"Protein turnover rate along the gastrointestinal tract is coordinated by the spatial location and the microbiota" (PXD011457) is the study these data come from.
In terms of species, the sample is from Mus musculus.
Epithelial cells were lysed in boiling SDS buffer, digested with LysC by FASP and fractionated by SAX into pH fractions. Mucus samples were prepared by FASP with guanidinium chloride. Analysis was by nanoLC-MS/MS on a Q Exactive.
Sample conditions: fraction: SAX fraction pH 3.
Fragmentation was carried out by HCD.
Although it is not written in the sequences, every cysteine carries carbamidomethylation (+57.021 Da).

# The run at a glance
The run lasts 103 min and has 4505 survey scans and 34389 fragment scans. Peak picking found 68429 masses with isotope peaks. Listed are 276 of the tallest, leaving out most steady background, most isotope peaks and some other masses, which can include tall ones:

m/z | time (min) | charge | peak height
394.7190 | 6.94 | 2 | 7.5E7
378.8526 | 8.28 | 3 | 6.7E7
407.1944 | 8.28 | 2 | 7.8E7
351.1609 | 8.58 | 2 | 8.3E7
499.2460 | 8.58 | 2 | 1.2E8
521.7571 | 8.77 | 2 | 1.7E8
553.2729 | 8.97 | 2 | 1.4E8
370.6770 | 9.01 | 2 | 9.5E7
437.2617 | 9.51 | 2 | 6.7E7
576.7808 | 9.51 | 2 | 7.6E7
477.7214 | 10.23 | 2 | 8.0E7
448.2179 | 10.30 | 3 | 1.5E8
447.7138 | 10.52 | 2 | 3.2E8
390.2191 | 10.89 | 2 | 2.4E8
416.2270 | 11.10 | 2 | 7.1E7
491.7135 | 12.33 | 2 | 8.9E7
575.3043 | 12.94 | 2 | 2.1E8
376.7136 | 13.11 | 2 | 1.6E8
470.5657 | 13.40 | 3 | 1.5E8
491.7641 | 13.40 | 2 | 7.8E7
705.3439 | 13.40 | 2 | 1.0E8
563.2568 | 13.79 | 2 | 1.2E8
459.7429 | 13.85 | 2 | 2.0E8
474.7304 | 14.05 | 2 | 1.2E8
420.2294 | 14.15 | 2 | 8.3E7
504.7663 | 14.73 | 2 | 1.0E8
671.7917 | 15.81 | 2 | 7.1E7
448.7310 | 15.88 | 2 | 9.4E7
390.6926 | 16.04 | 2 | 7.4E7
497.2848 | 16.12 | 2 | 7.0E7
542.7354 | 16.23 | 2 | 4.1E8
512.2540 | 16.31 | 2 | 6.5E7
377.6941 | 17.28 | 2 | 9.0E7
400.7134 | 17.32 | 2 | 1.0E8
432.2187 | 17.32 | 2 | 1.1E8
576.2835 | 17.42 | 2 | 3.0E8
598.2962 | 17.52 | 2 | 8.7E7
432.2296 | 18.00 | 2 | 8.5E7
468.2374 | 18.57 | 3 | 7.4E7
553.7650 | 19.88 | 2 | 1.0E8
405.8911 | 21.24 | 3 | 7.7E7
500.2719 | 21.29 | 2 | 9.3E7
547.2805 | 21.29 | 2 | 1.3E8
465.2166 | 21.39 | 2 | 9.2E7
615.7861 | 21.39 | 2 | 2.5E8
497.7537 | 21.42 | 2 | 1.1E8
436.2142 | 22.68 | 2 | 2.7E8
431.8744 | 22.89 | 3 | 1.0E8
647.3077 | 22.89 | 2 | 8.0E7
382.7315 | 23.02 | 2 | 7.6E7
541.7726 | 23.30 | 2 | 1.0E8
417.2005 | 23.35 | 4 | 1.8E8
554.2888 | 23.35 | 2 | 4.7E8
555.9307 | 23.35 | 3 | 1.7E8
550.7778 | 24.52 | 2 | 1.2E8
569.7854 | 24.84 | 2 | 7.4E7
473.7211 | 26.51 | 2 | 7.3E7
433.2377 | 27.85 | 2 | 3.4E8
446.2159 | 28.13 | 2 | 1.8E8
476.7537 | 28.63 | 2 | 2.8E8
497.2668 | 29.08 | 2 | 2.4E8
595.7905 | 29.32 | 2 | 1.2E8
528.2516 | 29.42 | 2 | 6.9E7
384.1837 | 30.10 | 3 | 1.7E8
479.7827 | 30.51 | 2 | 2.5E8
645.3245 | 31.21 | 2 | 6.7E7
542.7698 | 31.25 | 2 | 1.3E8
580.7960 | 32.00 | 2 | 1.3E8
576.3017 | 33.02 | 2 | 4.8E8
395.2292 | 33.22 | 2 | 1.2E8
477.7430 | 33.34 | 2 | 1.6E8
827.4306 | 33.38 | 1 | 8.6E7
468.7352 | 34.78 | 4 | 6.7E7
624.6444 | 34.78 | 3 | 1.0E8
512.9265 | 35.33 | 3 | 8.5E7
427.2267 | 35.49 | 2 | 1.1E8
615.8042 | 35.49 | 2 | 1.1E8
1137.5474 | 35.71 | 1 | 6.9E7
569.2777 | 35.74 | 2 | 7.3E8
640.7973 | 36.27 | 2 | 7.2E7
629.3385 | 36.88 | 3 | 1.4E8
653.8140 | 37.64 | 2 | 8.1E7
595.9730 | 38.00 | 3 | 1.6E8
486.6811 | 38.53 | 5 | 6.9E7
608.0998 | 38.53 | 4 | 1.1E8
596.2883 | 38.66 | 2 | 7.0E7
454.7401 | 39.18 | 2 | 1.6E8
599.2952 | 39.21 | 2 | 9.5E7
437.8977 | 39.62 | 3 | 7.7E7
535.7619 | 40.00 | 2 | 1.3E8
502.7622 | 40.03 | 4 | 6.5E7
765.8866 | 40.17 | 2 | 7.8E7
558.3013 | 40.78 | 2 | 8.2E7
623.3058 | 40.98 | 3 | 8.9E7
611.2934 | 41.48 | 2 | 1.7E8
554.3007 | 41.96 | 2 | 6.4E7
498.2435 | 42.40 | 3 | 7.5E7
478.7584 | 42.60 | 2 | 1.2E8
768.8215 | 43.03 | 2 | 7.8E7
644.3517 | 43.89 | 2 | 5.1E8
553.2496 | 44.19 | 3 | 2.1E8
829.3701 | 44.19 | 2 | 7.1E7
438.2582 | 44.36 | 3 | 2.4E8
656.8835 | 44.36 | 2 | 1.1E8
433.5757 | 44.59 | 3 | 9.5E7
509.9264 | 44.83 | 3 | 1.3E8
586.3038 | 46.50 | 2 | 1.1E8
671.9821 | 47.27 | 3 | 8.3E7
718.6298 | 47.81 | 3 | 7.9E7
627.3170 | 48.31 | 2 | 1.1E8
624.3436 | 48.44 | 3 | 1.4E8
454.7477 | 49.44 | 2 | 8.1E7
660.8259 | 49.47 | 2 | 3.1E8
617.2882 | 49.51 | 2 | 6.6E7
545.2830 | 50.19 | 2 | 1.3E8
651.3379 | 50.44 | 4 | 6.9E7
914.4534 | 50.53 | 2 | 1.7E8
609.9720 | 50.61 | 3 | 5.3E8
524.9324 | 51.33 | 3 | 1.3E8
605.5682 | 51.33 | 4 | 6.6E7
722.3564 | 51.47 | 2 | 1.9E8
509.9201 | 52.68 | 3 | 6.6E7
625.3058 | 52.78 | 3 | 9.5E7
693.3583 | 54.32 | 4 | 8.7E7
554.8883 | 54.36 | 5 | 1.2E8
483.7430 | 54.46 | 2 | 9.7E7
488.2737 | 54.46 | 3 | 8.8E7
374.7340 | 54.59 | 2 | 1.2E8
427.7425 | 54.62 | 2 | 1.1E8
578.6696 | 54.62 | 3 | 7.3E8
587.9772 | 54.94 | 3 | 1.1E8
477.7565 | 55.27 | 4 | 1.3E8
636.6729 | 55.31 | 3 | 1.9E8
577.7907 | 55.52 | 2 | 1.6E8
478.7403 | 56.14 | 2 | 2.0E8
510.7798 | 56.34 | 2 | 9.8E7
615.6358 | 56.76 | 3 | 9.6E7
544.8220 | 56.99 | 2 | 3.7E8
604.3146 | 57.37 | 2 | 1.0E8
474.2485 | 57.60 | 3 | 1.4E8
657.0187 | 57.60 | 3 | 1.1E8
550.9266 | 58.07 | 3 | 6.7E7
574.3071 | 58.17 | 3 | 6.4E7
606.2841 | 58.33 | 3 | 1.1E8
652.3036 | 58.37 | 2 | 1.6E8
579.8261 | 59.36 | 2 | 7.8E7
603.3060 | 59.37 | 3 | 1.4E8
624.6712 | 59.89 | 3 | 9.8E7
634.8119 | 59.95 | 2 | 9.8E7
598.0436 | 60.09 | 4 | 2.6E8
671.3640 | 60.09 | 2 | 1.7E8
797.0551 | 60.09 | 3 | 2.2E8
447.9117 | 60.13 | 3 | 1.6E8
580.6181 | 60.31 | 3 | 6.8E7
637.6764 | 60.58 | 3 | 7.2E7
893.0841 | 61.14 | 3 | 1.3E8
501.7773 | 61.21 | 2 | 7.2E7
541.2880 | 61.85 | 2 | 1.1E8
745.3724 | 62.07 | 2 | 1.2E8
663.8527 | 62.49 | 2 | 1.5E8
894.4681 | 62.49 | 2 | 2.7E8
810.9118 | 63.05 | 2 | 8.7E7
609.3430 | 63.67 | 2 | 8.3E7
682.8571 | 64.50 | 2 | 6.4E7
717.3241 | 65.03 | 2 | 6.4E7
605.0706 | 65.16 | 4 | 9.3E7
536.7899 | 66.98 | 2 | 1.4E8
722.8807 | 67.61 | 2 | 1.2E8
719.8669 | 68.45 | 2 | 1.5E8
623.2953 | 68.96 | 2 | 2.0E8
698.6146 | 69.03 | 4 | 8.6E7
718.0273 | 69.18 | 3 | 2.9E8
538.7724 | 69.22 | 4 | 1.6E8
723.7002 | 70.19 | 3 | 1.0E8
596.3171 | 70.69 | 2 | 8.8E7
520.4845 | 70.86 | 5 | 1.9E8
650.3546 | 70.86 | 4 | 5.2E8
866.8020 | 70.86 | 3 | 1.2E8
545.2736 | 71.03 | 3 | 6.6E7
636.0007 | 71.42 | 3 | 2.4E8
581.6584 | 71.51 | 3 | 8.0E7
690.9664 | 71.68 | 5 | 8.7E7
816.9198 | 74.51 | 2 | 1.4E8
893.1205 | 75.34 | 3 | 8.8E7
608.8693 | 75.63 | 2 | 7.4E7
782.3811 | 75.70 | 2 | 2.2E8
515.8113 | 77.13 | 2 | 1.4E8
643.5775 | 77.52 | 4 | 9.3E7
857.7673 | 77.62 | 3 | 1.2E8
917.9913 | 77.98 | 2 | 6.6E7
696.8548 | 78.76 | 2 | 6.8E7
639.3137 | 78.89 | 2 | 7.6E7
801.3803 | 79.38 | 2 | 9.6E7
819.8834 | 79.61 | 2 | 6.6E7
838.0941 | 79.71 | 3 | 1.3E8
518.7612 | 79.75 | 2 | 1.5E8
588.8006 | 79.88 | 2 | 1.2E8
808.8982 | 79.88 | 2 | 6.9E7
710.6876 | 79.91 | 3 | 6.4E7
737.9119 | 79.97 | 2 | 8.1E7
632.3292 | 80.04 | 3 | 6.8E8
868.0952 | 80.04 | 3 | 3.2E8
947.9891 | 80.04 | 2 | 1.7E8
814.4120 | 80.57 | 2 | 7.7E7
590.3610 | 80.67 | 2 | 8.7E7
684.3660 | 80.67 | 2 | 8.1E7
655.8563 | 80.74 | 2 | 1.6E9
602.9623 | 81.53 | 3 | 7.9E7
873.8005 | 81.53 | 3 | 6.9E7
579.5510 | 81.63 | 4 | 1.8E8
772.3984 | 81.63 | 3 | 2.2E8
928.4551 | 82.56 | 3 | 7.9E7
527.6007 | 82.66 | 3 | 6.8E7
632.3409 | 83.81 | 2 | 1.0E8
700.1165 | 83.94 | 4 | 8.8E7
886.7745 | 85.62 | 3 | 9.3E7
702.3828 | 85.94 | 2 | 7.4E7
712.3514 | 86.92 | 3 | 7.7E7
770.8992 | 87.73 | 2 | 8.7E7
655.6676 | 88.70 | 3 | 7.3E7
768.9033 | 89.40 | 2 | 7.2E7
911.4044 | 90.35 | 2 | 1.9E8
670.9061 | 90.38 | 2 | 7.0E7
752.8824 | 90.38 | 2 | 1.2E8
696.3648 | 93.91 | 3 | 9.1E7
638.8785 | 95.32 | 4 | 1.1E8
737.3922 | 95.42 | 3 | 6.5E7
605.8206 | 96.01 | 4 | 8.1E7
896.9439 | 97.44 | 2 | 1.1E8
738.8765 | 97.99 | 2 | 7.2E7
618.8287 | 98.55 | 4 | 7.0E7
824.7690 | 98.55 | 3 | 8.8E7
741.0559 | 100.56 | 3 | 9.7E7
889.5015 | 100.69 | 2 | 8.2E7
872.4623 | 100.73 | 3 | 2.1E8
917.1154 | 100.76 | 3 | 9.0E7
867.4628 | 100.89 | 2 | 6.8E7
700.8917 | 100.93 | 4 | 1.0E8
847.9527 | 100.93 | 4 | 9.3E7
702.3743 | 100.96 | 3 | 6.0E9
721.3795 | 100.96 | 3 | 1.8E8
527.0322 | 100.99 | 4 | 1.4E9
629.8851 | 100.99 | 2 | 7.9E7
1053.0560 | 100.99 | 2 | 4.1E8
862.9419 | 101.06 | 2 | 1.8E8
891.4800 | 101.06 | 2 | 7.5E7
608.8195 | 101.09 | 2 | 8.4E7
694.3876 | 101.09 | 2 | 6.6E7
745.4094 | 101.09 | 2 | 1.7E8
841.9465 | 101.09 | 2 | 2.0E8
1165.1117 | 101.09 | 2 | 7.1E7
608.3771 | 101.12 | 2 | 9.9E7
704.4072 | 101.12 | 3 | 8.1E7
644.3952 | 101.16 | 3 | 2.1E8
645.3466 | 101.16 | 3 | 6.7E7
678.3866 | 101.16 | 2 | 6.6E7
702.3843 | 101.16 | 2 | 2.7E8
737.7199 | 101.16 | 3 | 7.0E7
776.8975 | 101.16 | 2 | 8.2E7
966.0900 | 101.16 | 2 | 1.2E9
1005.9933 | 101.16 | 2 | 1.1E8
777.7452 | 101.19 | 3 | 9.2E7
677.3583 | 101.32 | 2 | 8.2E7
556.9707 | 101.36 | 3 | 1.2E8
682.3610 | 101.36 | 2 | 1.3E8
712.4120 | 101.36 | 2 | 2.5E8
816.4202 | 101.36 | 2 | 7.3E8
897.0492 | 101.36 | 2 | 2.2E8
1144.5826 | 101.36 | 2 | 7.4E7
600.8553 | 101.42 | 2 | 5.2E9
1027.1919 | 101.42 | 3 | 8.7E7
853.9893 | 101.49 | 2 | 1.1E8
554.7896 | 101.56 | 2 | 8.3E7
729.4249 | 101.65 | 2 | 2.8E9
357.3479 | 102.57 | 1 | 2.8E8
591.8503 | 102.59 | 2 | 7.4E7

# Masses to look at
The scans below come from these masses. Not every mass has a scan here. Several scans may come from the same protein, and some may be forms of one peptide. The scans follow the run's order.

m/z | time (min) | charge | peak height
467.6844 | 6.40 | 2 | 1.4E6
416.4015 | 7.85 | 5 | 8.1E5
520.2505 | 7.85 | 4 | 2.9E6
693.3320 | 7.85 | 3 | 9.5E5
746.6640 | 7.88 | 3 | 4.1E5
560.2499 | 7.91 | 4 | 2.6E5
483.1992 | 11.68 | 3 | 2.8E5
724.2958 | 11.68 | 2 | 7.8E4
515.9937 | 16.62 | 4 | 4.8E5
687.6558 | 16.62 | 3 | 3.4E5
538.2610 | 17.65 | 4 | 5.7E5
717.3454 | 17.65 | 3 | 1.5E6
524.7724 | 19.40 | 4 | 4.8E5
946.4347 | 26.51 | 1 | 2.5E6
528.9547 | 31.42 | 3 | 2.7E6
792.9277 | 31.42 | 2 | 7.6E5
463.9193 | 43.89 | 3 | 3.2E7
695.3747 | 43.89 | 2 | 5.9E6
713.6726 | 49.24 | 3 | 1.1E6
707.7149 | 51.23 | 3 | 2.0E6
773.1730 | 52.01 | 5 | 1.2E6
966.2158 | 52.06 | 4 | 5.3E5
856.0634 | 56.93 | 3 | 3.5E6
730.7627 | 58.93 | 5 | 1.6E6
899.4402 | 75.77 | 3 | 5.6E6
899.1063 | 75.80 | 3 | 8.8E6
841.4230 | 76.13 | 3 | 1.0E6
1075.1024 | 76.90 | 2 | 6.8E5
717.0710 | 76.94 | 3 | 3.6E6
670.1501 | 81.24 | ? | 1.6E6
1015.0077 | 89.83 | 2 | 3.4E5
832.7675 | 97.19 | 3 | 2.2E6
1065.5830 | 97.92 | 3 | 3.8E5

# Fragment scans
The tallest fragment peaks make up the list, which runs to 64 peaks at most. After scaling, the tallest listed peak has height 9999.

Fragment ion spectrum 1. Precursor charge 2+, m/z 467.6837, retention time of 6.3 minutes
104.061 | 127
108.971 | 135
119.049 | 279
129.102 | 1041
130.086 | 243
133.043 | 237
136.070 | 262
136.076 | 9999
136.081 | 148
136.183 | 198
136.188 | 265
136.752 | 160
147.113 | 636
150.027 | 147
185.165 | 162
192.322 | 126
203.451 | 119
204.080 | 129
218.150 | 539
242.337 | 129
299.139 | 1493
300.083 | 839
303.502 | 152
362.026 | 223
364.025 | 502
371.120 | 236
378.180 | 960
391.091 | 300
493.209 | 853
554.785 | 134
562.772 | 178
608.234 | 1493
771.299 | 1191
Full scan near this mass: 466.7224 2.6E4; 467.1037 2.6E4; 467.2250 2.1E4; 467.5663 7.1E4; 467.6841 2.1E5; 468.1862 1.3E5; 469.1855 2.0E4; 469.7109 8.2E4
Top hit: YYDDCAK
Posterior probability: 99%
Fragment annotation: 129.102 y1-H2O; 130.086 y1-NH3; 133.043 Imm-C(cam); 136.076 Imm-Y; 147.113 y1; 218.150 y2; 299.139 a2; 378.180 y3; 391.091 internal-DDC; 493.209 y4; 608.234 y5; 771.299 y6

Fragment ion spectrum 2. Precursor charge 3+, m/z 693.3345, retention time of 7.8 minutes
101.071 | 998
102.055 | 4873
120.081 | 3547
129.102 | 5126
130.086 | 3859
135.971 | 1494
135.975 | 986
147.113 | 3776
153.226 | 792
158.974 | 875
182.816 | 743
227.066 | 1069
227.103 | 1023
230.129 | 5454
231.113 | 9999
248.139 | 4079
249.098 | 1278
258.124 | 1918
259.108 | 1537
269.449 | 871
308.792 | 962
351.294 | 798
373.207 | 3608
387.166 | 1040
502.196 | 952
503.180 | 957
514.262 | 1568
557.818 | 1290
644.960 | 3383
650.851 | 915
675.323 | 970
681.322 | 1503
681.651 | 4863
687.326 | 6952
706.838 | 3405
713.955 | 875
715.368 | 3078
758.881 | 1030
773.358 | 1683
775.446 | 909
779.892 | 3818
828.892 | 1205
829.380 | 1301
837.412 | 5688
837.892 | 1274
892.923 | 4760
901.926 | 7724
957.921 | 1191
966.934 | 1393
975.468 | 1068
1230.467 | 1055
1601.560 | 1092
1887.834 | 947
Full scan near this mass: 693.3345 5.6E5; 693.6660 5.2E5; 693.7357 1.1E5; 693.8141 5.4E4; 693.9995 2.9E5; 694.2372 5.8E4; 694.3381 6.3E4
Top hit: QFEDEEGEERTRAKPEK
Posterior probability: 99%
Fragment annotation: 101.071 a1; 102.055 Imm-E; 120.081 Imm-F; 129.102 y1-H2O; 130.086 y1-NH3; 147.113 y1; 227.103 internal-PE; 248.139 a2; 258.124 b2-H2O; 259.108 b2-NH3; 373.207 y3; 387.166 b3-H2O; 502.196 b4-H2O; 503.180 b4-NH3; 557.818 y9^2+; 650.851 y11^2+; 687.326 parent-H2O^3+; 715.368 y12^2+; 779.892 y13^2+; 828.892 y14-NH3^2+; 837.412 y14^2+; 901.926 b15^2+; 957.921 b16-NH3^2+; 975.468 y16^2+

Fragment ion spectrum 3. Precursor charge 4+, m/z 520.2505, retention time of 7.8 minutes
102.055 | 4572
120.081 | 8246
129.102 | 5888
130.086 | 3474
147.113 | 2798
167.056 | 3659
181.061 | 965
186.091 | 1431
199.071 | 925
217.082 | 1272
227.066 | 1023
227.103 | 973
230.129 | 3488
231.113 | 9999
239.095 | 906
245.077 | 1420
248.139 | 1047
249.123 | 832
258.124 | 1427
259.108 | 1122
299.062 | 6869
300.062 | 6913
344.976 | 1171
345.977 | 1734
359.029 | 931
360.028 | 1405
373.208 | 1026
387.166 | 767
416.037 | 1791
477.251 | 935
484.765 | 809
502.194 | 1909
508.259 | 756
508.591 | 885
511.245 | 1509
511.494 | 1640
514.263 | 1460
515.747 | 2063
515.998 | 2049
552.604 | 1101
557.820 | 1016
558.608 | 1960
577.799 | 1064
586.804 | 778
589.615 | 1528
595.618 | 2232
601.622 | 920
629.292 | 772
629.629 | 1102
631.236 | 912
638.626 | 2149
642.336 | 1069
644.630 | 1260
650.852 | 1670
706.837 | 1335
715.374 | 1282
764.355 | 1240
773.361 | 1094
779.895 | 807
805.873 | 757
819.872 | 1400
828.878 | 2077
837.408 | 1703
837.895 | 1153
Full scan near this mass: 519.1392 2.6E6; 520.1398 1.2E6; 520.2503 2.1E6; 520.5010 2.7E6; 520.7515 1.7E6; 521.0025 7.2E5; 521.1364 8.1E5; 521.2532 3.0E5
The same neutral mass as scan 2, in a different charge state and at about the same time. Shared peaks include that scan's y1, y3, y9^2+, y11^2+, y12^2+, y13^2+ and y14^2+.
Top hit: QFEDEEGEERTRAKPEK
Posterior probability: 99%
Fragment annotation: 102.055 Imm-E; 120.081 Imm-F; 129.102 y1-H2O; 130.086 y1-NH3; 147.113 y1; 248.139 a2; 258.124 b2-H2O; 259.108 b2-NH3; 373.208 y3; 387.166 b3-H2O; 477.251 y12^3+; 502.194 b4-H2O; 515.747 parent-H2O^4+; 515.998 parent-NH3^4+; 557.820 y9^2+; 558.608 y14^3+; 631.236 b5-H2O; 642.336 y11-NH3^2+; 644.630 b16^3+; 650.852 y11^2+; 715.374 y12^2+; 779.895 y13^2+; 837.408 y14^2+

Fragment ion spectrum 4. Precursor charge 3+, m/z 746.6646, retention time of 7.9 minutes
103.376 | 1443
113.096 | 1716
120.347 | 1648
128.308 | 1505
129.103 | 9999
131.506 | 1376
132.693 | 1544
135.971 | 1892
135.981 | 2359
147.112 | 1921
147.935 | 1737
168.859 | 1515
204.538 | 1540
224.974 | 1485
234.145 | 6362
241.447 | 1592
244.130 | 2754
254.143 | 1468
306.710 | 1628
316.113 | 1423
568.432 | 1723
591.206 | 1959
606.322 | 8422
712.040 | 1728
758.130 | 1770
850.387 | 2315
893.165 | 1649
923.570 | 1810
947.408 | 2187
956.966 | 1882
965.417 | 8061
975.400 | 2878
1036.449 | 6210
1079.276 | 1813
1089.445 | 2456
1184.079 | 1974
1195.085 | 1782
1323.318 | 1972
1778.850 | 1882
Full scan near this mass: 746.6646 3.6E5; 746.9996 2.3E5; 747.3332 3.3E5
Top hit: KDEAGSSGAGDNLADEDTRDSK
Posterior probability: 90%
Fragment annotation: 129.103 y1-H2O; 147.112 y1; 234.145 y2; 244.130 b2; 316.113 internal-DEA; 606.322 y5; 850.387 y7; 947.408 y8-H2O; 965.417 y8; 975.400 b11; 1036.449 y9; 1089.445 b12

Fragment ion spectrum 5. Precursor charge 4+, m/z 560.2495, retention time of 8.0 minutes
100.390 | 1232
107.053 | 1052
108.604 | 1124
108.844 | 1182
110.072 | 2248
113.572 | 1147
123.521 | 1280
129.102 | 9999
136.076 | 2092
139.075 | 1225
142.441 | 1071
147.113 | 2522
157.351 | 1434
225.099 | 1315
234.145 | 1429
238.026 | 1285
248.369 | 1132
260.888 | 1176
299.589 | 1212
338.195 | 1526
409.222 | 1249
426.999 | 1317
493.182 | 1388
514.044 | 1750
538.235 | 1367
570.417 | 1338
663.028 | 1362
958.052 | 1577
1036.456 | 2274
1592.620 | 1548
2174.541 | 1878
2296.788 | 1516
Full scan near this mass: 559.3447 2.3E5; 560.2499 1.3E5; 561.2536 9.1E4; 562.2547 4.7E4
Same neutral mass as scan 4, at another charge and at about the same time. Recurring here: that scan's y1, y2 and y9.
Top hit: KDEAGSSGAGDNLADEDTRDSK
Posterior probability: 60%
Fragment annotation: 129.102 y1-H2O; 147.113 y1; 234.145 y2; 1036.456 y9

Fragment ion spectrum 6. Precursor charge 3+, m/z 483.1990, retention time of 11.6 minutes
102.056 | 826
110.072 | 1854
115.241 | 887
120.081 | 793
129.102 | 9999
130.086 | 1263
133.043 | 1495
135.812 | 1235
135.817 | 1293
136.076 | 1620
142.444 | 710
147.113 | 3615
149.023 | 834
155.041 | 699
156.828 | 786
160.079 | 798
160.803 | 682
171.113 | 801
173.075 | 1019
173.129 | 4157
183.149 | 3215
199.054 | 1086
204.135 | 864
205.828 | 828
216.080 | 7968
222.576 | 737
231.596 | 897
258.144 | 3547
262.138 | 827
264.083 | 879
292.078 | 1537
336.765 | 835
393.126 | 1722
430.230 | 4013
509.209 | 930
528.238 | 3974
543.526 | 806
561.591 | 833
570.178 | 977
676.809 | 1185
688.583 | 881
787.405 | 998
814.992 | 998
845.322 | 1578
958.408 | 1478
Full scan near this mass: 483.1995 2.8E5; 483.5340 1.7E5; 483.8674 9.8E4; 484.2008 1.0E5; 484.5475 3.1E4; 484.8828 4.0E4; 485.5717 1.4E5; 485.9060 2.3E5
Top hit: CMTPLSDDHDEK
Posterior probability: 99%
Fragment annotation: 102.056 Imm-E; 110.072 Imm-H; 129.102 y1-H2O; 130.086 y1-NH3; 133.043 a1; 147.113 y1; 258.144 y2-H2O; 264.083 a2; 292.078 b2; 393.126 b3; 528.238 y4; 845.322 y7; 958.408 y8

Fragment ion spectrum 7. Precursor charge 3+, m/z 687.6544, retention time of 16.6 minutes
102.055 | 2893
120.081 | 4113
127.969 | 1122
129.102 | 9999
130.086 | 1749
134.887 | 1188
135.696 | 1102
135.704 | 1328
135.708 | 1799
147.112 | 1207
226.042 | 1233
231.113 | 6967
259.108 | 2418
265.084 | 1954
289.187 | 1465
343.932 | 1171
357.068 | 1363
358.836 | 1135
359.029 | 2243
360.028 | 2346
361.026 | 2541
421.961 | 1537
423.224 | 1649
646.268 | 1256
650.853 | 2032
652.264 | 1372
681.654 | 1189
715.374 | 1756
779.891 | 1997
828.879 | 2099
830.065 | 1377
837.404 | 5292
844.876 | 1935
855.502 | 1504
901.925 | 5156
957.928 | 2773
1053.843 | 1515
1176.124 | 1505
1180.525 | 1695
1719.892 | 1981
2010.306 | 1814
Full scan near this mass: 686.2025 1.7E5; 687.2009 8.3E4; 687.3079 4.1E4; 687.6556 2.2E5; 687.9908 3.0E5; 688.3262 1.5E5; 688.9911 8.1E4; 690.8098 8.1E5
Relative to scan 3, the neutral mass is about 17.03 Da lighter. Recurring here: scan 3's y1, y11^2+, y12^2+, y13^2+ and y14^2+.
Top hit: (-17.03)-QFEDEEGEERTRAKPEK
Posterior probability: 90%
Fragment annotation: 102.055 Imm-E; 120.081 Imm-F; 129.102 y1-H2O; 130.086 y1-NH3; 147.112 y1; 231.113 a2; 259.108 b2; 650.853 y11^2+; 681.654 parent-H2O^3+; 715.374 y12^2+; 779.891 y13^2+; 837.404 y14^2+; 844.876 b14^2+; 901.925 y15^2+; 957.928 b16^2+

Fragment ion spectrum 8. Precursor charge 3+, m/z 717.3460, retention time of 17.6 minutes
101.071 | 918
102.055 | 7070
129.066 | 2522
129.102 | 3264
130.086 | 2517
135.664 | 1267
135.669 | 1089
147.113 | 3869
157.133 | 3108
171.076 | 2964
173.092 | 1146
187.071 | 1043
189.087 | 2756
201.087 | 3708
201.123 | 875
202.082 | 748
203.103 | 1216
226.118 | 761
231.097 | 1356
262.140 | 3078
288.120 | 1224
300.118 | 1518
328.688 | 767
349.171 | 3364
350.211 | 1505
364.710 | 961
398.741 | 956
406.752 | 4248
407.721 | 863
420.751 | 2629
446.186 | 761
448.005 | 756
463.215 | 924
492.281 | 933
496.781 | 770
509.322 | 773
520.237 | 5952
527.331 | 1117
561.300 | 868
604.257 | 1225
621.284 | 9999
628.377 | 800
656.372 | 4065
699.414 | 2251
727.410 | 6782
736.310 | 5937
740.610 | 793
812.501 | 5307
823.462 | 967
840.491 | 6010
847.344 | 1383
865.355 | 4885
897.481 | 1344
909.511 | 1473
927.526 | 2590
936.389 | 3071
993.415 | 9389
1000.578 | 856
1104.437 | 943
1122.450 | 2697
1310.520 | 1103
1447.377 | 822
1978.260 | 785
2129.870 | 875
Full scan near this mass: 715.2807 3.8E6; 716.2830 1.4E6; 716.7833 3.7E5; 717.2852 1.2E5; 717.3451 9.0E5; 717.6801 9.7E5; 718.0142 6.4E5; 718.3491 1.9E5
Top hit: RKLEEALSTEGAEDTGNSDK
Posterior probability: 99%
Fragment annotation: 101.071 internal-GA-CO; 102.055 Imm-E; 129.066 internal-GA; 129.102 y1-H2O; 130.086 y1-NH3; 147.113 y1; 171.076 internal-ST-H2O; 173.092 internal-EA-CO; 187.071 internal-EG; 189.087 internal-ST; 201.087 internal-EA; 201.123 internal-LS; 202.082 internal-NS; 203.103 internal-TE-CO; 231.097 internal-TE; 262.140 y2; 288.120 internal-TEG; 328.688 b5^2+; 349.171 y3; 420.751 b7^2+; 446.186 y4-NH3; 463.215 y4; 509.322 b4-H2O; 520.237 y5; 527.331 b4; 604.257 y6-NH3; 621.284 y6; 628.377 a5; 656.372 b5; 699.414 a6; 727.410 b6; 736.310 y7; 812.501 a7; 823.462 b7-NH3; 840.491 b7; 847.344 y8-H2O; 865.355 y8; 909.511 b8-H2O; 927.526 b8; 936.389 y9; 993.415 y10; 1104.437 y11-H2O; 1122.450 y11

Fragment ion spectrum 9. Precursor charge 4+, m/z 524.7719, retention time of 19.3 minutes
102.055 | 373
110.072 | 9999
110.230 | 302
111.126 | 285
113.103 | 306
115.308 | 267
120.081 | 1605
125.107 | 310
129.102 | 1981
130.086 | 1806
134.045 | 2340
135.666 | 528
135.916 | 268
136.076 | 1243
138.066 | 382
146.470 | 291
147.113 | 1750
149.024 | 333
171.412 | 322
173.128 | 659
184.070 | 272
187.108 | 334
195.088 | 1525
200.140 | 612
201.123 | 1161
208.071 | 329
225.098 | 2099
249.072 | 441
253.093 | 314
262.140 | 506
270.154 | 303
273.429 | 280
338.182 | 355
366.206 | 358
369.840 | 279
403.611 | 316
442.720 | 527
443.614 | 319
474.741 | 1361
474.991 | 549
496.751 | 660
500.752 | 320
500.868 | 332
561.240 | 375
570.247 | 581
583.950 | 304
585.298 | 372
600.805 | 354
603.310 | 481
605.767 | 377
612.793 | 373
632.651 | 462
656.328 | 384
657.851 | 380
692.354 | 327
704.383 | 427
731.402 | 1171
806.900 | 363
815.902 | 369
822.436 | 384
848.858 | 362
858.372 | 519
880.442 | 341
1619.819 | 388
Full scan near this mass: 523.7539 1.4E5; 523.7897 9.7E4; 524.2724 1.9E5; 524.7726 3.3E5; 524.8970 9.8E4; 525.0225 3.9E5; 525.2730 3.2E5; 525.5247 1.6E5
Top hit: LSHDNTGARYLHLAREDK
Posterior probability: 90%
Fragment annotation: 102.055 Imm-E; 110.072 Imm-H; 129.102 y1-H2O; 130.086 y1-NH3; 136.076 Imm-Y; 147.113 y1; 173.128 a2; 201.123 b2; 225.098 internal-SH; 253.093 internal-HD; 262.140 y2; 338.182 b3; 366.206 y6^2+; 474.741 y16^4+; 474.991 y16^4+ isotope; 632.651 y16^3+; 731.402 y6; 822.436 y14^2+

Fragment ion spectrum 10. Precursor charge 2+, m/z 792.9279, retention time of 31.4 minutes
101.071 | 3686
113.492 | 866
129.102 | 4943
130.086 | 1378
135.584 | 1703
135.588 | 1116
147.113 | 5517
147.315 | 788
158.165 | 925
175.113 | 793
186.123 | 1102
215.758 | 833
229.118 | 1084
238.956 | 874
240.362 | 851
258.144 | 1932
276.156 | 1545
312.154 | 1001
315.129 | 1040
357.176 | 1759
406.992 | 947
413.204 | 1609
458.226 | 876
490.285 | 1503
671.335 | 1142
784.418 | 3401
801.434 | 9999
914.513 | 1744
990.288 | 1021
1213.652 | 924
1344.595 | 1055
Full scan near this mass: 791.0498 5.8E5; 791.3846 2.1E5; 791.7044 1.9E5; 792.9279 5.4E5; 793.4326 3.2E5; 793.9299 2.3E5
Top hit: IDQEGKIPVDTLEK
Posterior probability: 99%
Fragment annotation: 101.071 Imm-Q; 129.102 y1-H2O; 130.086 y1-NH3; 147.113 y1; 186.123 internal-GK; 229.118 b2; 258.144 y2-H2O; 276.156 y2; 312.154 internal-PVD; 315.129 internal-QEG; 357.176 b3; 413.204 internal-PVDT; 490.285 y4; 671.335 b6; 784.418 b7; 801.434 y7; 914.513 y8

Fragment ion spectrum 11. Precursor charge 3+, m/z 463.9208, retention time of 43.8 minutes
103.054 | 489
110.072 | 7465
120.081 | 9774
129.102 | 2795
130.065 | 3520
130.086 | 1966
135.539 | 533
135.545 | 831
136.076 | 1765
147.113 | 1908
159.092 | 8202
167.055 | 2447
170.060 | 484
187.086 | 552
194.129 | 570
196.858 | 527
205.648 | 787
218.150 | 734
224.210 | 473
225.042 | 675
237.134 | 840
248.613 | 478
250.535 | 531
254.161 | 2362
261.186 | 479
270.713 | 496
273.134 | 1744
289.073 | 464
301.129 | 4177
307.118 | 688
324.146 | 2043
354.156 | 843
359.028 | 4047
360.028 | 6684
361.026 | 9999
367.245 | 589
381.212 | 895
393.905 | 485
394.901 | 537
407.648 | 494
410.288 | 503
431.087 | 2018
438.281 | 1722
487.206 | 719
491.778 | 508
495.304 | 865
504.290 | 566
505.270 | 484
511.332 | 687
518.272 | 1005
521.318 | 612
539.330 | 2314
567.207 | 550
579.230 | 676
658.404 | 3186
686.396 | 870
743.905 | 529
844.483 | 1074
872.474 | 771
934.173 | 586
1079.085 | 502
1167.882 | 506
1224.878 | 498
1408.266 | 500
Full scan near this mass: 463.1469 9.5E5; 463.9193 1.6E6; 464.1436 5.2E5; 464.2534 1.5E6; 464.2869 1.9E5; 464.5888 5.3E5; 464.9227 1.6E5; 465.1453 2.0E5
Top hit: PRLATFWHYAK
Posterior probability: 99%
Fragment annotation: 110.072 Imm-H; 120.081 Imm-F; 129.102 y1-H2O; 130.086 y1-NH3; 136.076 Imm-Y; 147.113 y1; 159.092 Imm-W; 218.150 y2; 237.134 b2-NH3; 254.161 b2; 273.134 internal-HY-CO; 301.129 internal-HY; 324.146 internal-WH; 367.245 b3; 381.212 y3; 410.288 a4; 438.281 b4; 487.206 internal-WHY; 505.270 b8^2+; 511.332 a5; 518.272 y4; 521.318 b5-H2O; 539.330 b5; 658.404 a6; 686.396 b6; 844.483 a7; 872.474 b7

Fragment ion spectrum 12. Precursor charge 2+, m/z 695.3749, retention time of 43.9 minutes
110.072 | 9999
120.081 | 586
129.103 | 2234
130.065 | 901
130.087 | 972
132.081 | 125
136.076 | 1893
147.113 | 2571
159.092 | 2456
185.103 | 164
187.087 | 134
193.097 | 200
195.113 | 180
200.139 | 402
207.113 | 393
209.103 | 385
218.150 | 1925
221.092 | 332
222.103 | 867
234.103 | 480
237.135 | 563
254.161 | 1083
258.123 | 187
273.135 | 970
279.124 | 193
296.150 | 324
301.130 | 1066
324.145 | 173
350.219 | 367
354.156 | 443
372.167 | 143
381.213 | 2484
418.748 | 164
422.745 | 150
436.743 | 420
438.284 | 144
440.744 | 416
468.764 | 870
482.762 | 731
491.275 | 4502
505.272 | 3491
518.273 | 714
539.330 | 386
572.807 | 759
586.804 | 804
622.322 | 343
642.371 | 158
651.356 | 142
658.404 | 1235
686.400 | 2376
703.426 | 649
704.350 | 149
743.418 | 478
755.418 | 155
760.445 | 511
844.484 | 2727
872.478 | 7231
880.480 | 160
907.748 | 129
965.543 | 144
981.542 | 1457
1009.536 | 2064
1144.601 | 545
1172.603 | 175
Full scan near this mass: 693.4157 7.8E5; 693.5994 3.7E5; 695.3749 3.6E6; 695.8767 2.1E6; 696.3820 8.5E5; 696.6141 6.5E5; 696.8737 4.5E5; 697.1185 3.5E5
Same neutral mass as scan 11, at another charge and at about the same time. Recurring here: scan 11's b5, b6, b7, b8^2+, y1, y2, y3 and y4.
Top hit: PRLATFWHYAK
Posterior probability: 99%
Fragment annotation: 110.072 Imm-H; 120.081 Imm-F; 129.103 y1-H2O; 130.087 y1-NH3; 136.076 Imm-Y; 147.113 y1; 159.092 Imm-W; 200.139 y2-H2O; 218.150 y2; 237.135 b2-NH3; 254.161 b2; 273.135 internal-HY-CO; 296.150 internal-WH-CO; 301.130 internal-HY; 324.145 internal-WH; 350.219 b3-NH3; 372.167 internal-HYA; 381.213 y3; 436.743 b7^2+; 438.284 b4; 505.272 b8^2+; 518.273 y4; 539.330 b5; 586.804 b9^2+; 622.322 b10^2+; 658.404 a6; 686.400 b6; 704.350 y5; 844.484 a7; 872.478 b7; 981.542 a8; 1009.536 b8; 1144.601 a9; 1172.603 b9

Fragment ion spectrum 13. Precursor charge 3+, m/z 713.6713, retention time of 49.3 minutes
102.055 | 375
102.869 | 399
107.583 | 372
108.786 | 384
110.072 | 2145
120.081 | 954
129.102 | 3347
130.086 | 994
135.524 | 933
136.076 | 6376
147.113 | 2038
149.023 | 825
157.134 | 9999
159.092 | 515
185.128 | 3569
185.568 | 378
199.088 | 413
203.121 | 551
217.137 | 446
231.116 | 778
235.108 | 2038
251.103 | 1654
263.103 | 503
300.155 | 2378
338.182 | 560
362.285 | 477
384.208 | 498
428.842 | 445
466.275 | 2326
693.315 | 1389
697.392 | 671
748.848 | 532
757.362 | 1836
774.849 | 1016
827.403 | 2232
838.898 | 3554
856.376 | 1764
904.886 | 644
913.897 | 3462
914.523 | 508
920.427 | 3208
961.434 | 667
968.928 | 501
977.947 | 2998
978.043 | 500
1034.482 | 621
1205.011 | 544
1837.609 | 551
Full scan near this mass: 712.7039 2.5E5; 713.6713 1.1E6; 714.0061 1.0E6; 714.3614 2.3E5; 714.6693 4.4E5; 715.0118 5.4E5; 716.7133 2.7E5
Top hit: ALDYYMLRNGDTMEYRK
Posterior probability: 99%
Fragment annotation: 102.055 Imm-E; 129.102 y1-H2O; 130.086 y1-NH3; 136.076 Imm-Y; 147.113 y1; 157.134 a2; 185.128 b2; 300.155 b3; 466.275 y3; 748.848 y12-NH3^2+; 757.362 y12^2+; 827.403 y6; 838.898 y13^2+; 920.427 y14^2+; 968.928 y15-H2O^2+; 977.947 y15^2+; 1034.482 y16^2+

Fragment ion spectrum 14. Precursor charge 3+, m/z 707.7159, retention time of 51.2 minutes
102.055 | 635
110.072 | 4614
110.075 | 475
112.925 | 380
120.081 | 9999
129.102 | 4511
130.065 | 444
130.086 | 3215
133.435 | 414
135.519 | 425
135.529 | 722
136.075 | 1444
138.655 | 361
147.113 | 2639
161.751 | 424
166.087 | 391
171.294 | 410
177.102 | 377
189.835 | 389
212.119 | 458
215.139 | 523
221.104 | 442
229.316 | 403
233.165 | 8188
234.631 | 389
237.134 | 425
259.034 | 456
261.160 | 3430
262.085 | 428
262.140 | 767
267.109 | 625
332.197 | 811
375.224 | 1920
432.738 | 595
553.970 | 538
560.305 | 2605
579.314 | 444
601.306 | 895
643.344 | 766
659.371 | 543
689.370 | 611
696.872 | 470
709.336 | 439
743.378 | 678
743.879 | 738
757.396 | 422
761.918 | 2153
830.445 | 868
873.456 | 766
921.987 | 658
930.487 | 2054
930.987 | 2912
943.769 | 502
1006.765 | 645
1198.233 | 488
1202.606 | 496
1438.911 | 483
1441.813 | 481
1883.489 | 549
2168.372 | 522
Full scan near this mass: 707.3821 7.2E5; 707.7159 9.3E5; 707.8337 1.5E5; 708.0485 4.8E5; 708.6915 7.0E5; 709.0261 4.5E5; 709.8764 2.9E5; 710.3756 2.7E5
Top hit: FIAEHGASRLLEHVGQLDK at M+1
Posterior probability: 99%
Fragment annotation: 102.055 Imm-E; 110.072 Imm-H; 120.081 Imm-F; 129.102 y1-H2O; 130.086 y1-NH3; 147.113 y1; 233.165 a2; 237.134 internal-HV; 261.160 b2; 262.140 y2; 267.109 internal-EH; 332.197 b3; 375.224 y3; 560.305 y5; 659.371 y6; 761.918 y14^2+; 830.445 y15^2+; 873.456 b16^2+; 930.487 y17^2+; 930.987 y17^2+ isotope

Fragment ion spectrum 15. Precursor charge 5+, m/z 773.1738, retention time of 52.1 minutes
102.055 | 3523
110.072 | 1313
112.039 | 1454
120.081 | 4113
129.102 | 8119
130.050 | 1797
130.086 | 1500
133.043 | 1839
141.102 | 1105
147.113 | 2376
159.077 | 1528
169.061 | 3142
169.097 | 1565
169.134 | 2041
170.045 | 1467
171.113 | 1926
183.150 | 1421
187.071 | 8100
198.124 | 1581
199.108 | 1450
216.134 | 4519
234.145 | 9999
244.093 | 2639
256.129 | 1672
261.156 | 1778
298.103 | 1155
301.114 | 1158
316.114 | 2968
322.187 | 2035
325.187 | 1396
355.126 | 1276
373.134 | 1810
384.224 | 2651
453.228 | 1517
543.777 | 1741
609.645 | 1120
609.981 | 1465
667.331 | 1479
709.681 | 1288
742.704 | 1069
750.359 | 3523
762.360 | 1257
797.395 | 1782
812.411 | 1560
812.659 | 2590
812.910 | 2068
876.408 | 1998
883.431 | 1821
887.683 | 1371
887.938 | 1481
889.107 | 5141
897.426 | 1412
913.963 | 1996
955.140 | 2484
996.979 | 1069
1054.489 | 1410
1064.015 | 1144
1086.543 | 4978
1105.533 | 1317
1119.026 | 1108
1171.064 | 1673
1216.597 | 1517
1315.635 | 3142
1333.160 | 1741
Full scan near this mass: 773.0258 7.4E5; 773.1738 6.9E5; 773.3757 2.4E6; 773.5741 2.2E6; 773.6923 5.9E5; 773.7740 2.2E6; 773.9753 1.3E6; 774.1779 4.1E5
Top hit: (+42.01)-SGEGENPASKPTPVQDVQGDGRWMSLHHRFVADSK
Posterior probability: 90%
Fragment annotation: 102.055 a1; 110.072 Imm-H; 120.081 Imm-F; 129.102 y1-H2O; 130.050 b1; 130.086 y1-NH3; 141.102 internal-PA-CO; 147.113 y1; 159.077 a2; 169.061 b2-H2O; 169.097 internal-PA; 171.113 internal-VA; 187.071 b2; 199.108 internal-PT; 216.134 y2-H2O; 234.145 y2; 244.093 internal-EN; 256.129 internal-PAS; 298.103 b3-H2O; 301.114 internal-GEN; 316.114 b3; 325.187 internal-PVQ; 355.126 b4-H2O; 373.134 b4; 384.224 internal-PASK; 609.645 y15^3+; 609.981 y15^3+ isotope; 709.681 y18^3+; 742.704 y19^3+; 750.359 b22^3+; 889.107 y23^3+; 913.963 y15^2+; 955.140 y25^3+; 1064.015 y18^2+; 1171.064 y20^2+; 1333.160 y23^2+
Likely interfering peptide: AHIMPAEFSSCPLNSDEAVNK, charge 3, m/z 773.03; its peaks: 261.156 y2; 322.187 b3; 453.228 b4; 762.360 y7; 876.408 y8; 897.426 b8; 1086.543 y10

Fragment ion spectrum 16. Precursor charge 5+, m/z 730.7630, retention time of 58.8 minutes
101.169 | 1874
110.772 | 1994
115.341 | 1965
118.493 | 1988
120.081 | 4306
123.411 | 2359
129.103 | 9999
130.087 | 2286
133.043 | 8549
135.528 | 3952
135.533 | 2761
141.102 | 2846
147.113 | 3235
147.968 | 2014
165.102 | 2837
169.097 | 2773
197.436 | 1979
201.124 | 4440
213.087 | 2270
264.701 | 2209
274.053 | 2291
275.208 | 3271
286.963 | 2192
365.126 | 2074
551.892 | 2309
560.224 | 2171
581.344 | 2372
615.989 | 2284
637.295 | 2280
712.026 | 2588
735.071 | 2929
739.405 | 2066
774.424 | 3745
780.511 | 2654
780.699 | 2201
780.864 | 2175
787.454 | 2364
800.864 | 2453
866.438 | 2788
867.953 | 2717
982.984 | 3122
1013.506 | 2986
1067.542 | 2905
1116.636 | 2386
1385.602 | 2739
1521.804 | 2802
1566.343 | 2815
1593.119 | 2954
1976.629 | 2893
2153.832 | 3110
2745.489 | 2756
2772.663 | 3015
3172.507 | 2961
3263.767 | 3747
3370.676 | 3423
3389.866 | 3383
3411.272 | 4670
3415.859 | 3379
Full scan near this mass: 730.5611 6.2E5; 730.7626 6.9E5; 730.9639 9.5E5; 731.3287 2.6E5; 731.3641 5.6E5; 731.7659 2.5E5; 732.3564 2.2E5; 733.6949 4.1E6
Top hit: LSSGEHIAAFCLTEPASGSDAASIQTRATLSEDKK at M+1
Posterior probability: 60%
Fragment annotation: 120.081 Imm-F; 129.103 y1-H2O; 130.087 y1-NH3; 133.043 Imm-C(cam); 147.113 y1; 201.124 b2; 275.208 y2; 774.424 y14^2+; 866.438 b9; 1013.506 b10

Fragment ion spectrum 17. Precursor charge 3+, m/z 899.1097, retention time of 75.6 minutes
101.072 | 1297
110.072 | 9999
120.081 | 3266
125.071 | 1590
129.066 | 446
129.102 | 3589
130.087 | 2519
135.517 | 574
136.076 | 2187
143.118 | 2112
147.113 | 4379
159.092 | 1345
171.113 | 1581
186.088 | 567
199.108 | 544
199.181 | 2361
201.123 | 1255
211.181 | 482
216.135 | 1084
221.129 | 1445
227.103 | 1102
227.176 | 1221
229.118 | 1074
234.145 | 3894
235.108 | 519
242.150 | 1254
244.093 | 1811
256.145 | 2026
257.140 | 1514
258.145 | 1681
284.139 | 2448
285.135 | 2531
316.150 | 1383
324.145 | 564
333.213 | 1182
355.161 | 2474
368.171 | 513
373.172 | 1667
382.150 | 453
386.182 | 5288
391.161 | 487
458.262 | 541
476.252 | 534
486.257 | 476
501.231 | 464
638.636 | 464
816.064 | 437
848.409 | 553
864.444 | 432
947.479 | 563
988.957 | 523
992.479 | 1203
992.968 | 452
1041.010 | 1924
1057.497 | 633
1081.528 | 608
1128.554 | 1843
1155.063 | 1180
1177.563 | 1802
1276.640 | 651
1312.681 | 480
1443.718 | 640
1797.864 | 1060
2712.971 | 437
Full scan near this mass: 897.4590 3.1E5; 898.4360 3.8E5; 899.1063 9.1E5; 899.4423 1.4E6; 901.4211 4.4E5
Top hit: GLSDLQPWPEQMAIACGSRAHLEK at M+1
Posterior probability: 90%
Fragment annotation: 101.072 Imm-Q; 110.072 Imm-H; 129.102 y1-H2O; 130.087 y1-NH3; 143.118 a2; 147.113 y1; 159.092 Imm-W; 171.113 b2; 258.145 b3; 316.150 internal-LSD; 355.161 b4-H2O; 373.172 b4; 458.262 a5; 486.257 b5; 992.479 y17^2+; 1041.010 y18^2+; 1128.554 y10; 1312.681 y12; 1443.718 y13

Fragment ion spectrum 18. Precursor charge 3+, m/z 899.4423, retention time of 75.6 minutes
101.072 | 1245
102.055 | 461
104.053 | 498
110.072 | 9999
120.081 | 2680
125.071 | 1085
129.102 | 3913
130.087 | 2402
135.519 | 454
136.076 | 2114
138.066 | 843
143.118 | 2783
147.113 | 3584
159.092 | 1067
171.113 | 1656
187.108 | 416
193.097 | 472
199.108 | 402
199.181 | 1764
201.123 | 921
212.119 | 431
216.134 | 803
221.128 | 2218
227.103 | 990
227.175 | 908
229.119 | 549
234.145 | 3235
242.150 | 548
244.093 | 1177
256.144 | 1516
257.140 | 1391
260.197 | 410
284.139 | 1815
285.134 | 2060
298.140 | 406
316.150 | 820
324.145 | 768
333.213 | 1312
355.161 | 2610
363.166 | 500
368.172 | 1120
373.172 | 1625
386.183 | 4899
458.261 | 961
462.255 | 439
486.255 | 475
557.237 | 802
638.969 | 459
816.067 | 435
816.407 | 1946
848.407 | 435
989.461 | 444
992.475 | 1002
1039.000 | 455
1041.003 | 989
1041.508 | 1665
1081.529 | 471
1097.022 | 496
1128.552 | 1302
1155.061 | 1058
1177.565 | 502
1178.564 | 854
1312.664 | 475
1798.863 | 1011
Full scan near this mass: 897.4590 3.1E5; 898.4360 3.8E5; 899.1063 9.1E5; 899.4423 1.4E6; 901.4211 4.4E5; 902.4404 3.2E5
Top hit: GLSDLQPWPEQMAIACGSRAHLEK at M+2
Posterior probability: 85%
Fragment annotation: 101.072 Imm-Q; 102.055 Imm-E; 104.053 Imm-M; 110.072 Imm-H; 129.102 y1-H2O; 130.087 y1-NH3; 143.118 a2; 147.113 y1; 159.092 Imm-W; 171.113 b2; 298.140 internal-LSD-H2O; 316.150 internal-LSD; 355.161 b4-H2O; 373.172 b4; 458.261 a5; 486.255 b5; 557.237 internal-PEQMA; 992.475 y17^2+; 1041.003 y18^2+; 1041.508 y18^2+ isotope; 1128.552 y10; 1312.664 y12

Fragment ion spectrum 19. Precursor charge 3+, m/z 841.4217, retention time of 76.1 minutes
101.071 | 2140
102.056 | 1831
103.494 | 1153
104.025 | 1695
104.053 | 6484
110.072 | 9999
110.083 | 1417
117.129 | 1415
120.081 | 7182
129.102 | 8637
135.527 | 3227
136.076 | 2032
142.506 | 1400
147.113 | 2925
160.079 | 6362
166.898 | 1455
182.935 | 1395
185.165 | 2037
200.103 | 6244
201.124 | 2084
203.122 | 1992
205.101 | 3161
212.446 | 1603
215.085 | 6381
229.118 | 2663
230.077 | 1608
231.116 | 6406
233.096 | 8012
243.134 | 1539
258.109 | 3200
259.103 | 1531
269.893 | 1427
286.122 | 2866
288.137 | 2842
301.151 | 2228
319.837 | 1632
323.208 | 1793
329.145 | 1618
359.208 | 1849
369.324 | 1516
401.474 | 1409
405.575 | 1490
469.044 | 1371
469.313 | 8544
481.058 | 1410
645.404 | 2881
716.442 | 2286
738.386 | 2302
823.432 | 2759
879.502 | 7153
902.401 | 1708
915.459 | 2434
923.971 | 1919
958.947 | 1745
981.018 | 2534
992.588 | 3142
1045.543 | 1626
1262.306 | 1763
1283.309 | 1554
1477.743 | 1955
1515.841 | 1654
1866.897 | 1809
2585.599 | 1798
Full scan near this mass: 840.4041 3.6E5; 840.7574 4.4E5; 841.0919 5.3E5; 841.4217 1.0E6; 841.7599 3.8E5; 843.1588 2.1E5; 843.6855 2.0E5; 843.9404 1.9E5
Top hit: MTAQELSN(+0.98)GISDSGHLYAALRASK at M+1
Posterior probability: 65%
Competing matches: MTAQELSNGISDSGHLYAALRASK at M+2 (prob. 25%)
Fragment annotation (first sequence): 101.071 Imm-Q; 102.056 Imm-E; 104.053 Imm-M; 110.072 Imm-H; 129.102 y1-H2O; 136.076 Imm-Y; 147.113 y1; 205.101 a2; 215.085 b2-H2O; 233.096 b2; 286.122 b3-H2O; 301.151 internal-TAQ; 323.208 y6^2+; 329.145 internal-AQE; 645.404 y6; 716.442 y7; 738.386 y14^2+; 823.432 y16^2+; 879.502 y8; 915.459 y18-H2O^2+; 981.018 y19^2+; 992.588 y9; 1045.543 y20^2+

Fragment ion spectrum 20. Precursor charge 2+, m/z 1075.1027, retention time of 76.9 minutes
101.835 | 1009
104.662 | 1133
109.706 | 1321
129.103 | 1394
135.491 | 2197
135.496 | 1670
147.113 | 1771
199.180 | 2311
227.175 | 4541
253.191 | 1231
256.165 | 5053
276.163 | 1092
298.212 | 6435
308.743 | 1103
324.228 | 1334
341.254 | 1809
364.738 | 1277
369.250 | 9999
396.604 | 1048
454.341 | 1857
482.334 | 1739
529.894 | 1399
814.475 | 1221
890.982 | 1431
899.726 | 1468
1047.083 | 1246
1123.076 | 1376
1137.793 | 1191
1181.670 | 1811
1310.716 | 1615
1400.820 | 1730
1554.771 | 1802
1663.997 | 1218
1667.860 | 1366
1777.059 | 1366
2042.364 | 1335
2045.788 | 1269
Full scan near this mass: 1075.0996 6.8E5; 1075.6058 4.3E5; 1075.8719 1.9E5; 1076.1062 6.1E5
Top hit: LLAALLEDEGGNGRPLLQAAK
Posterior probability: 90%
Fragment annotation: 129.103 y1-H2O; 147.113 y1; 199.180 a2; 227.175 b2; 256.165 internal-LAA; 298.212 b3; 324.228 internal-PLL; 341.254 a4; 369.250 b4; 454.341 a5; 482.334 b5; 890.982 y17^2+; 1181.670 y12; 1310.716 y13; 1667.860 y16

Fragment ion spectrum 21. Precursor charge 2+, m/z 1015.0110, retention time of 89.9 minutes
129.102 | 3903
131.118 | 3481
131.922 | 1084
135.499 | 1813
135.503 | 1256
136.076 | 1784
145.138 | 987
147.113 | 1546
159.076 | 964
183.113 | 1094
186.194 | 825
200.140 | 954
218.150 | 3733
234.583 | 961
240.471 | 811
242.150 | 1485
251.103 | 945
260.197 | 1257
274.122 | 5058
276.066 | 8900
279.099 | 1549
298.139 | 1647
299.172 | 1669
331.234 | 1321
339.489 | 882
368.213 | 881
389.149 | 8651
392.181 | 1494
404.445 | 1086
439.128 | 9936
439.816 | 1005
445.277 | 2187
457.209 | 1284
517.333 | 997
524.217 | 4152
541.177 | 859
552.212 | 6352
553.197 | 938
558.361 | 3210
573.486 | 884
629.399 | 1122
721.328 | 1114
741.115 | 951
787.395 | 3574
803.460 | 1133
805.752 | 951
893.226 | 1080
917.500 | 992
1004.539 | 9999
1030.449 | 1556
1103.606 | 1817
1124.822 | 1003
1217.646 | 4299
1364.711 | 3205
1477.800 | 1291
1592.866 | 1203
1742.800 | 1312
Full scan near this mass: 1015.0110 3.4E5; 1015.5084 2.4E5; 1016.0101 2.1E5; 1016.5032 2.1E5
Top hit: ICDYLFNVSNSSALNLAK
Posterior probability: 99%
Fragment annotation: 129.102 y1-H2O; 136.076 Imm-Y; 147.113 y1; 159.076 internal-SA; 200.140 y2-H2O; 218.150 y2; 251.103 internal-DY-CO; 274.122 b2; 276.066 internal-CD; 279.099 internal-DY; 299.172 internal-ALN; 331.234 y3; 389.149 b3; 392.181 internal-DYL; 439.128 internal-CDY; 445.277 y4; 524.217 a4; 552.212 b4; 558.361 y5; 629.399 y6; 803.460 y8; 917.500 y9; 1004.539 y10; 1103.606 y11; 1217.646 y12; 1364.711 y13; 1477.800 y14

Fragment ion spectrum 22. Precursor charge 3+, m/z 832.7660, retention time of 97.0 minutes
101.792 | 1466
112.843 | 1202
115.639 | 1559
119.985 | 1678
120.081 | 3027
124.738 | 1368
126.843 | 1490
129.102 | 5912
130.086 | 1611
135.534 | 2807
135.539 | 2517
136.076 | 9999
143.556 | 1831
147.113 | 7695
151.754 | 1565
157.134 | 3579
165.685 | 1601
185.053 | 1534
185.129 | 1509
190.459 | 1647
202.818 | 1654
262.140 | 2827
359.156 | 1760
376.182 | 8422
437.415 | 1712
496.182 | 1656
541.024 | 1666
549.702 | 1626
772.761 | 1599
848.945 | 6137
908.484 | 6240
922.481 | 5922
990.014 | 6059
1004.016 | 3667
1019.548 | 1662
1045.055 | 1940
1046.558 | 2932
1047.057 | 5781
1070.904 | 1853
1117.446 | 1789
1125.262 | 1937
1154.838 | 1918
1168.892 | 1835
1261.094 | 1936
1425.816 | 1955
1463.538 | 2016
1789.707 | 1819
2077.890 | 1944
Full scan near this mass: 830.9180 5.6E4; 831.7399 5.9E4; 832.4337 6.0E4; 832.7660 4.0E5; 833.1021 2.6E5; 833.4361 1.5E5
Top hit: AIVQEATRMLRNAAGNFYINDK at M+1
Posterior probability: 90%
Fragment annotation: 120.081 Imm-F; 129.102 y1-H2O; 130.086 y1-NH3; 136.076 Imm-Y; 147.113 y1; 157.134 a2; 185.129 b2; 262.140 y2; 359.156 y3-NH3; 376.182 y3; 848.945 b16^2+; 922.481 b17^2+; 1004.016 b18^2+

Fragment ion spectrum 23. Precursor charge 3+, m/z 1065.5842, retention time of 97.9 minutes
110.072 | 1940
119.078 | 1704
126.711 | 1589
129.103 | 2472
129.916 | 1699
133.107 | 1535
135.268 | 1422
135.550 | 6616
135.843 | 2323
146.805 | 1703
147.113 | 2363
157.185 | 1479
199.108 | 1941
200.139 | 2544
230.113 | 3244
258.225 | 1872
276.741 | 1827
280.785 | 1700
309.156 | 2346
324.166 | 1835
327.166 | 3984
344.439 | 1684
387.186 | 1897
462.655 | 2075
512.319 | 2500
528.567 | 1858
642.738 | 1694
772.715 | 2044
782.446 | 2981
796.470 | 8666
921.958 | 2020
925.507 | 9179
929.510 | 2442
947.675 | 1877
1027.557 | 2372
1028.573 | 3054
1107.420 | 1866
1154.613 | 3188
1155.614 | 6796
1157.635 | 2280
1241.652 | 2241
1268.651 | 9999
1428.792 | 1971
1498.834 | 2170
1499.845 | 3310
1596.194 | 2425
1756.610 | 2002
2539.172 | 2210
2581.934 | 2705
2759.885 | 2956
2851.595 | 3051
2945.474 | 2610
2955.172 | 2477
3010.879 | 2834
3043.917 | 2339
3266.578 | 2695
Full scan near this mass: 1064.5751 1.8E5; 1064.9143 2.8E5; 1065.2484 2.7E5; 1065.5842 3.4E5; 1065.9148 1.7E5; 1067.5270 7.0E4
Top hit: RLLEQGVETQNPTQVGTALQVFHNLGTLK at M+3
Posterior probability: 90%
Fragment annotation: 110.072 Imm-H; 129.103 y1-H2O; 147.113 y1; 230.113 internal-GTA; 309.156 internal-PTQ-H2O; 327.166 internal-PTQ; 387.186 internal-GVET; 512.319 b4; 782.446 y7; 796.470 b7; 925.507 b8; 929.510 y8; 1028.573 y9; 1154.613 b10; 1155.614 b10 isotope; 1268.651 b11; 1498.834 y14; 1499.845 y14 isotope

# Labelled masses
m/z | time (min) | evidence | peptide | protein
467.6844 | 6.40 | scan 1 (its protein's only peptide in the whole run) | YYDDCAK | Ppip5k2 (or a close relative) (rests on one peptide)
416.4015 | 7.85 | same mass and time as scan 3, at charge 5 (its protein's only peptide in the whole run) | QFEDEEGEERTRAKPEK | Acin1 (rests on one peptide)
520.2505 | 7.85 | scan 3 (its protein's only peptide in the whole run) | QFEDEEGEERTRAKPEK | Acin1 (rests on one peptide)
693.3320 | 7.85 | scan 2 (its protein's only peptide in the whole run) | QFEDEEGEERTRAKPEK | Acin1 (rests on one peptide)
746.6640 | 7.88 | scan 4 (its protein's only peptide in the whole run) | KDEAGSSGAGDNLADEDTRDSK | Fam83h (rests on one peptide)
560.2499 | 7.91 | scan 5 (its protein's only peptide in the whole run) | KDEAGSSGAGDNLADEDTRDSK (uncertain) | Fam83h, if the peptide is right (rests on one peptide)
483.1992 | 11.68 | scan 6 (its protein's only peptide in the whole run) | CMTPLSDDHDEK | Cry1 (rests on one peptide)
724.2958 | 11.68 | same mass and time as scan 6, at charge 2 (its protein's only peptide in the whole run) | CMTPLSDDHDEK | Cry1 (rests on one peptide)
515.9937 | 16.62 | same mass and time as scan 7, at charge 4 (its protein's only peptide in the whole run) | (-17.03)-QFEDEEGEERTRAKPEK | Acin1 (rests on one peptide)
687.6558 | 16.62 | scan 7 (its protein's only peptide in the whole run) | (-17.03)-QFEDEEGEERTRAKPEK | Acin1 (rests on one peptide)
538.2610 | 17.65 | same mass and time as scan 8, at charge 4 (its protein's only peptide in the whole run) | RKLEEALSTEGAEDTGNSDK | Ppm1g (rests on one peptide)
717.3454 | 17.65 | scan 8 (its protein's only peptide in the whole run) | RKLEEALSTEGAEDTGNSDK | Ppm1g (rests on one peptide)
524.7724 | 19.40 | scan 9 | LSHDNTGARYLHLAREDK | Pitrm1
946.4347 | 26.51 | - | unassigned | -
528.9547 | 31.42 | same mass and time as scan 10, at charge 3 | IDQEGKIPVDTLEK | Acad9
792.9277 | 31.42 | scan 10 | IDQEGKIPVDTLEK | Acad9
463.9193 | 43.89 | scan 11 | PRLATFWHYAK | Atp5mg
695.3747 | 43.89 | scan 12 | PRLATFWHYAK | Atp5mg
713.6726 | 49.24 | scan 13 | ALDYYMLRNGDTMEYRK | Tln1
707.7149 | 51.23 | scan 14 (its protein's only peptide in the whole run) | FIAEHGASRLLEHVGQLDK at M+1 | Tep1 (rests on one peptide)
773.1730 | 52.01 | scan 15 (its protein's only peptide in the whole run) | (+42.01)-SGEGENPASKPTPVQDVQGDGRWMSLHHRFVADSK | Pafah1b3 (rests on one peptide)
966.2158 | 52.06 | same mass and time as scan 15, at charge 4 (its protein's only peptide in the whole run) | (+42.01)-SGEGENPASKPTPVQDVQGDGRWMSLHHRFVADSK | Pafah1b3 (rests on one peptide)
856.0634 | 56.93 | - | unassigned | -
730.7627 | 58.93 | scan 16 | LSSGEHIAAFCLTEPASGSDAASIQTRATLSEDKK at M+1 (uncertain) | Acad9, if the peptide is right
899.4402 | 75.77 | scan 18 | GLSDLQPWPEQMAIACGSRAHLEK at M+2 | Alg5
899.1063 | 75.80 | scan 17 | GLSDLQPWPEQMAIACGSRAHLEK at M+1 | Alg5
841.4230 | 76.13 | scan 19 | MTAQELSN(+0.98)GISDSGHLYAALRASK at M+1 (uncertain) | Pitrm1
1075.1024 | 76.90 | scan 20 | LLAALLEDEGGNGRPLLQAAK | Tln1
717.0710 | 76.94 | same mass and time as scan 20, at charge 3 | LLAALLEDEGGNGRPLLQAAK | Tln1
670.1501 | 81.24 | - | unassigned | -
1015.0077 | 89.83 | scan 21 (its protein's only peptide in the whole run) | ICDYLFNVSNSSALNLAK | Adar (rests on one peptide)
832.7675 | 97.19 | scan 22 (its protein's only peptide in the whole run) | AIVQEATRMLRNAAGNFYINDK at M+1 | Aldh4a1 (rests on one peptide)
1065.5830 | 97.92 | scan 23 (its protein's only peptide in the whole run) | RLLEQGVETQNPTQVGTALQVFHNLGTLK at M+3 | Cog5 (rests on one peptide)

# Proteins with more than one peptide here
- Scans 9 and 19: 2 peptides of Presequence protease, mitochondrial (Pitrm1, Q8K411). These scans cover residues 67-84 and 705-728 of its 1036 residues.
- Scans 13 and 20: 2 peptides of Talin-1 (Tln1, P26039). These scans cover residues 67-83 and 593-613 of its 2541 residues.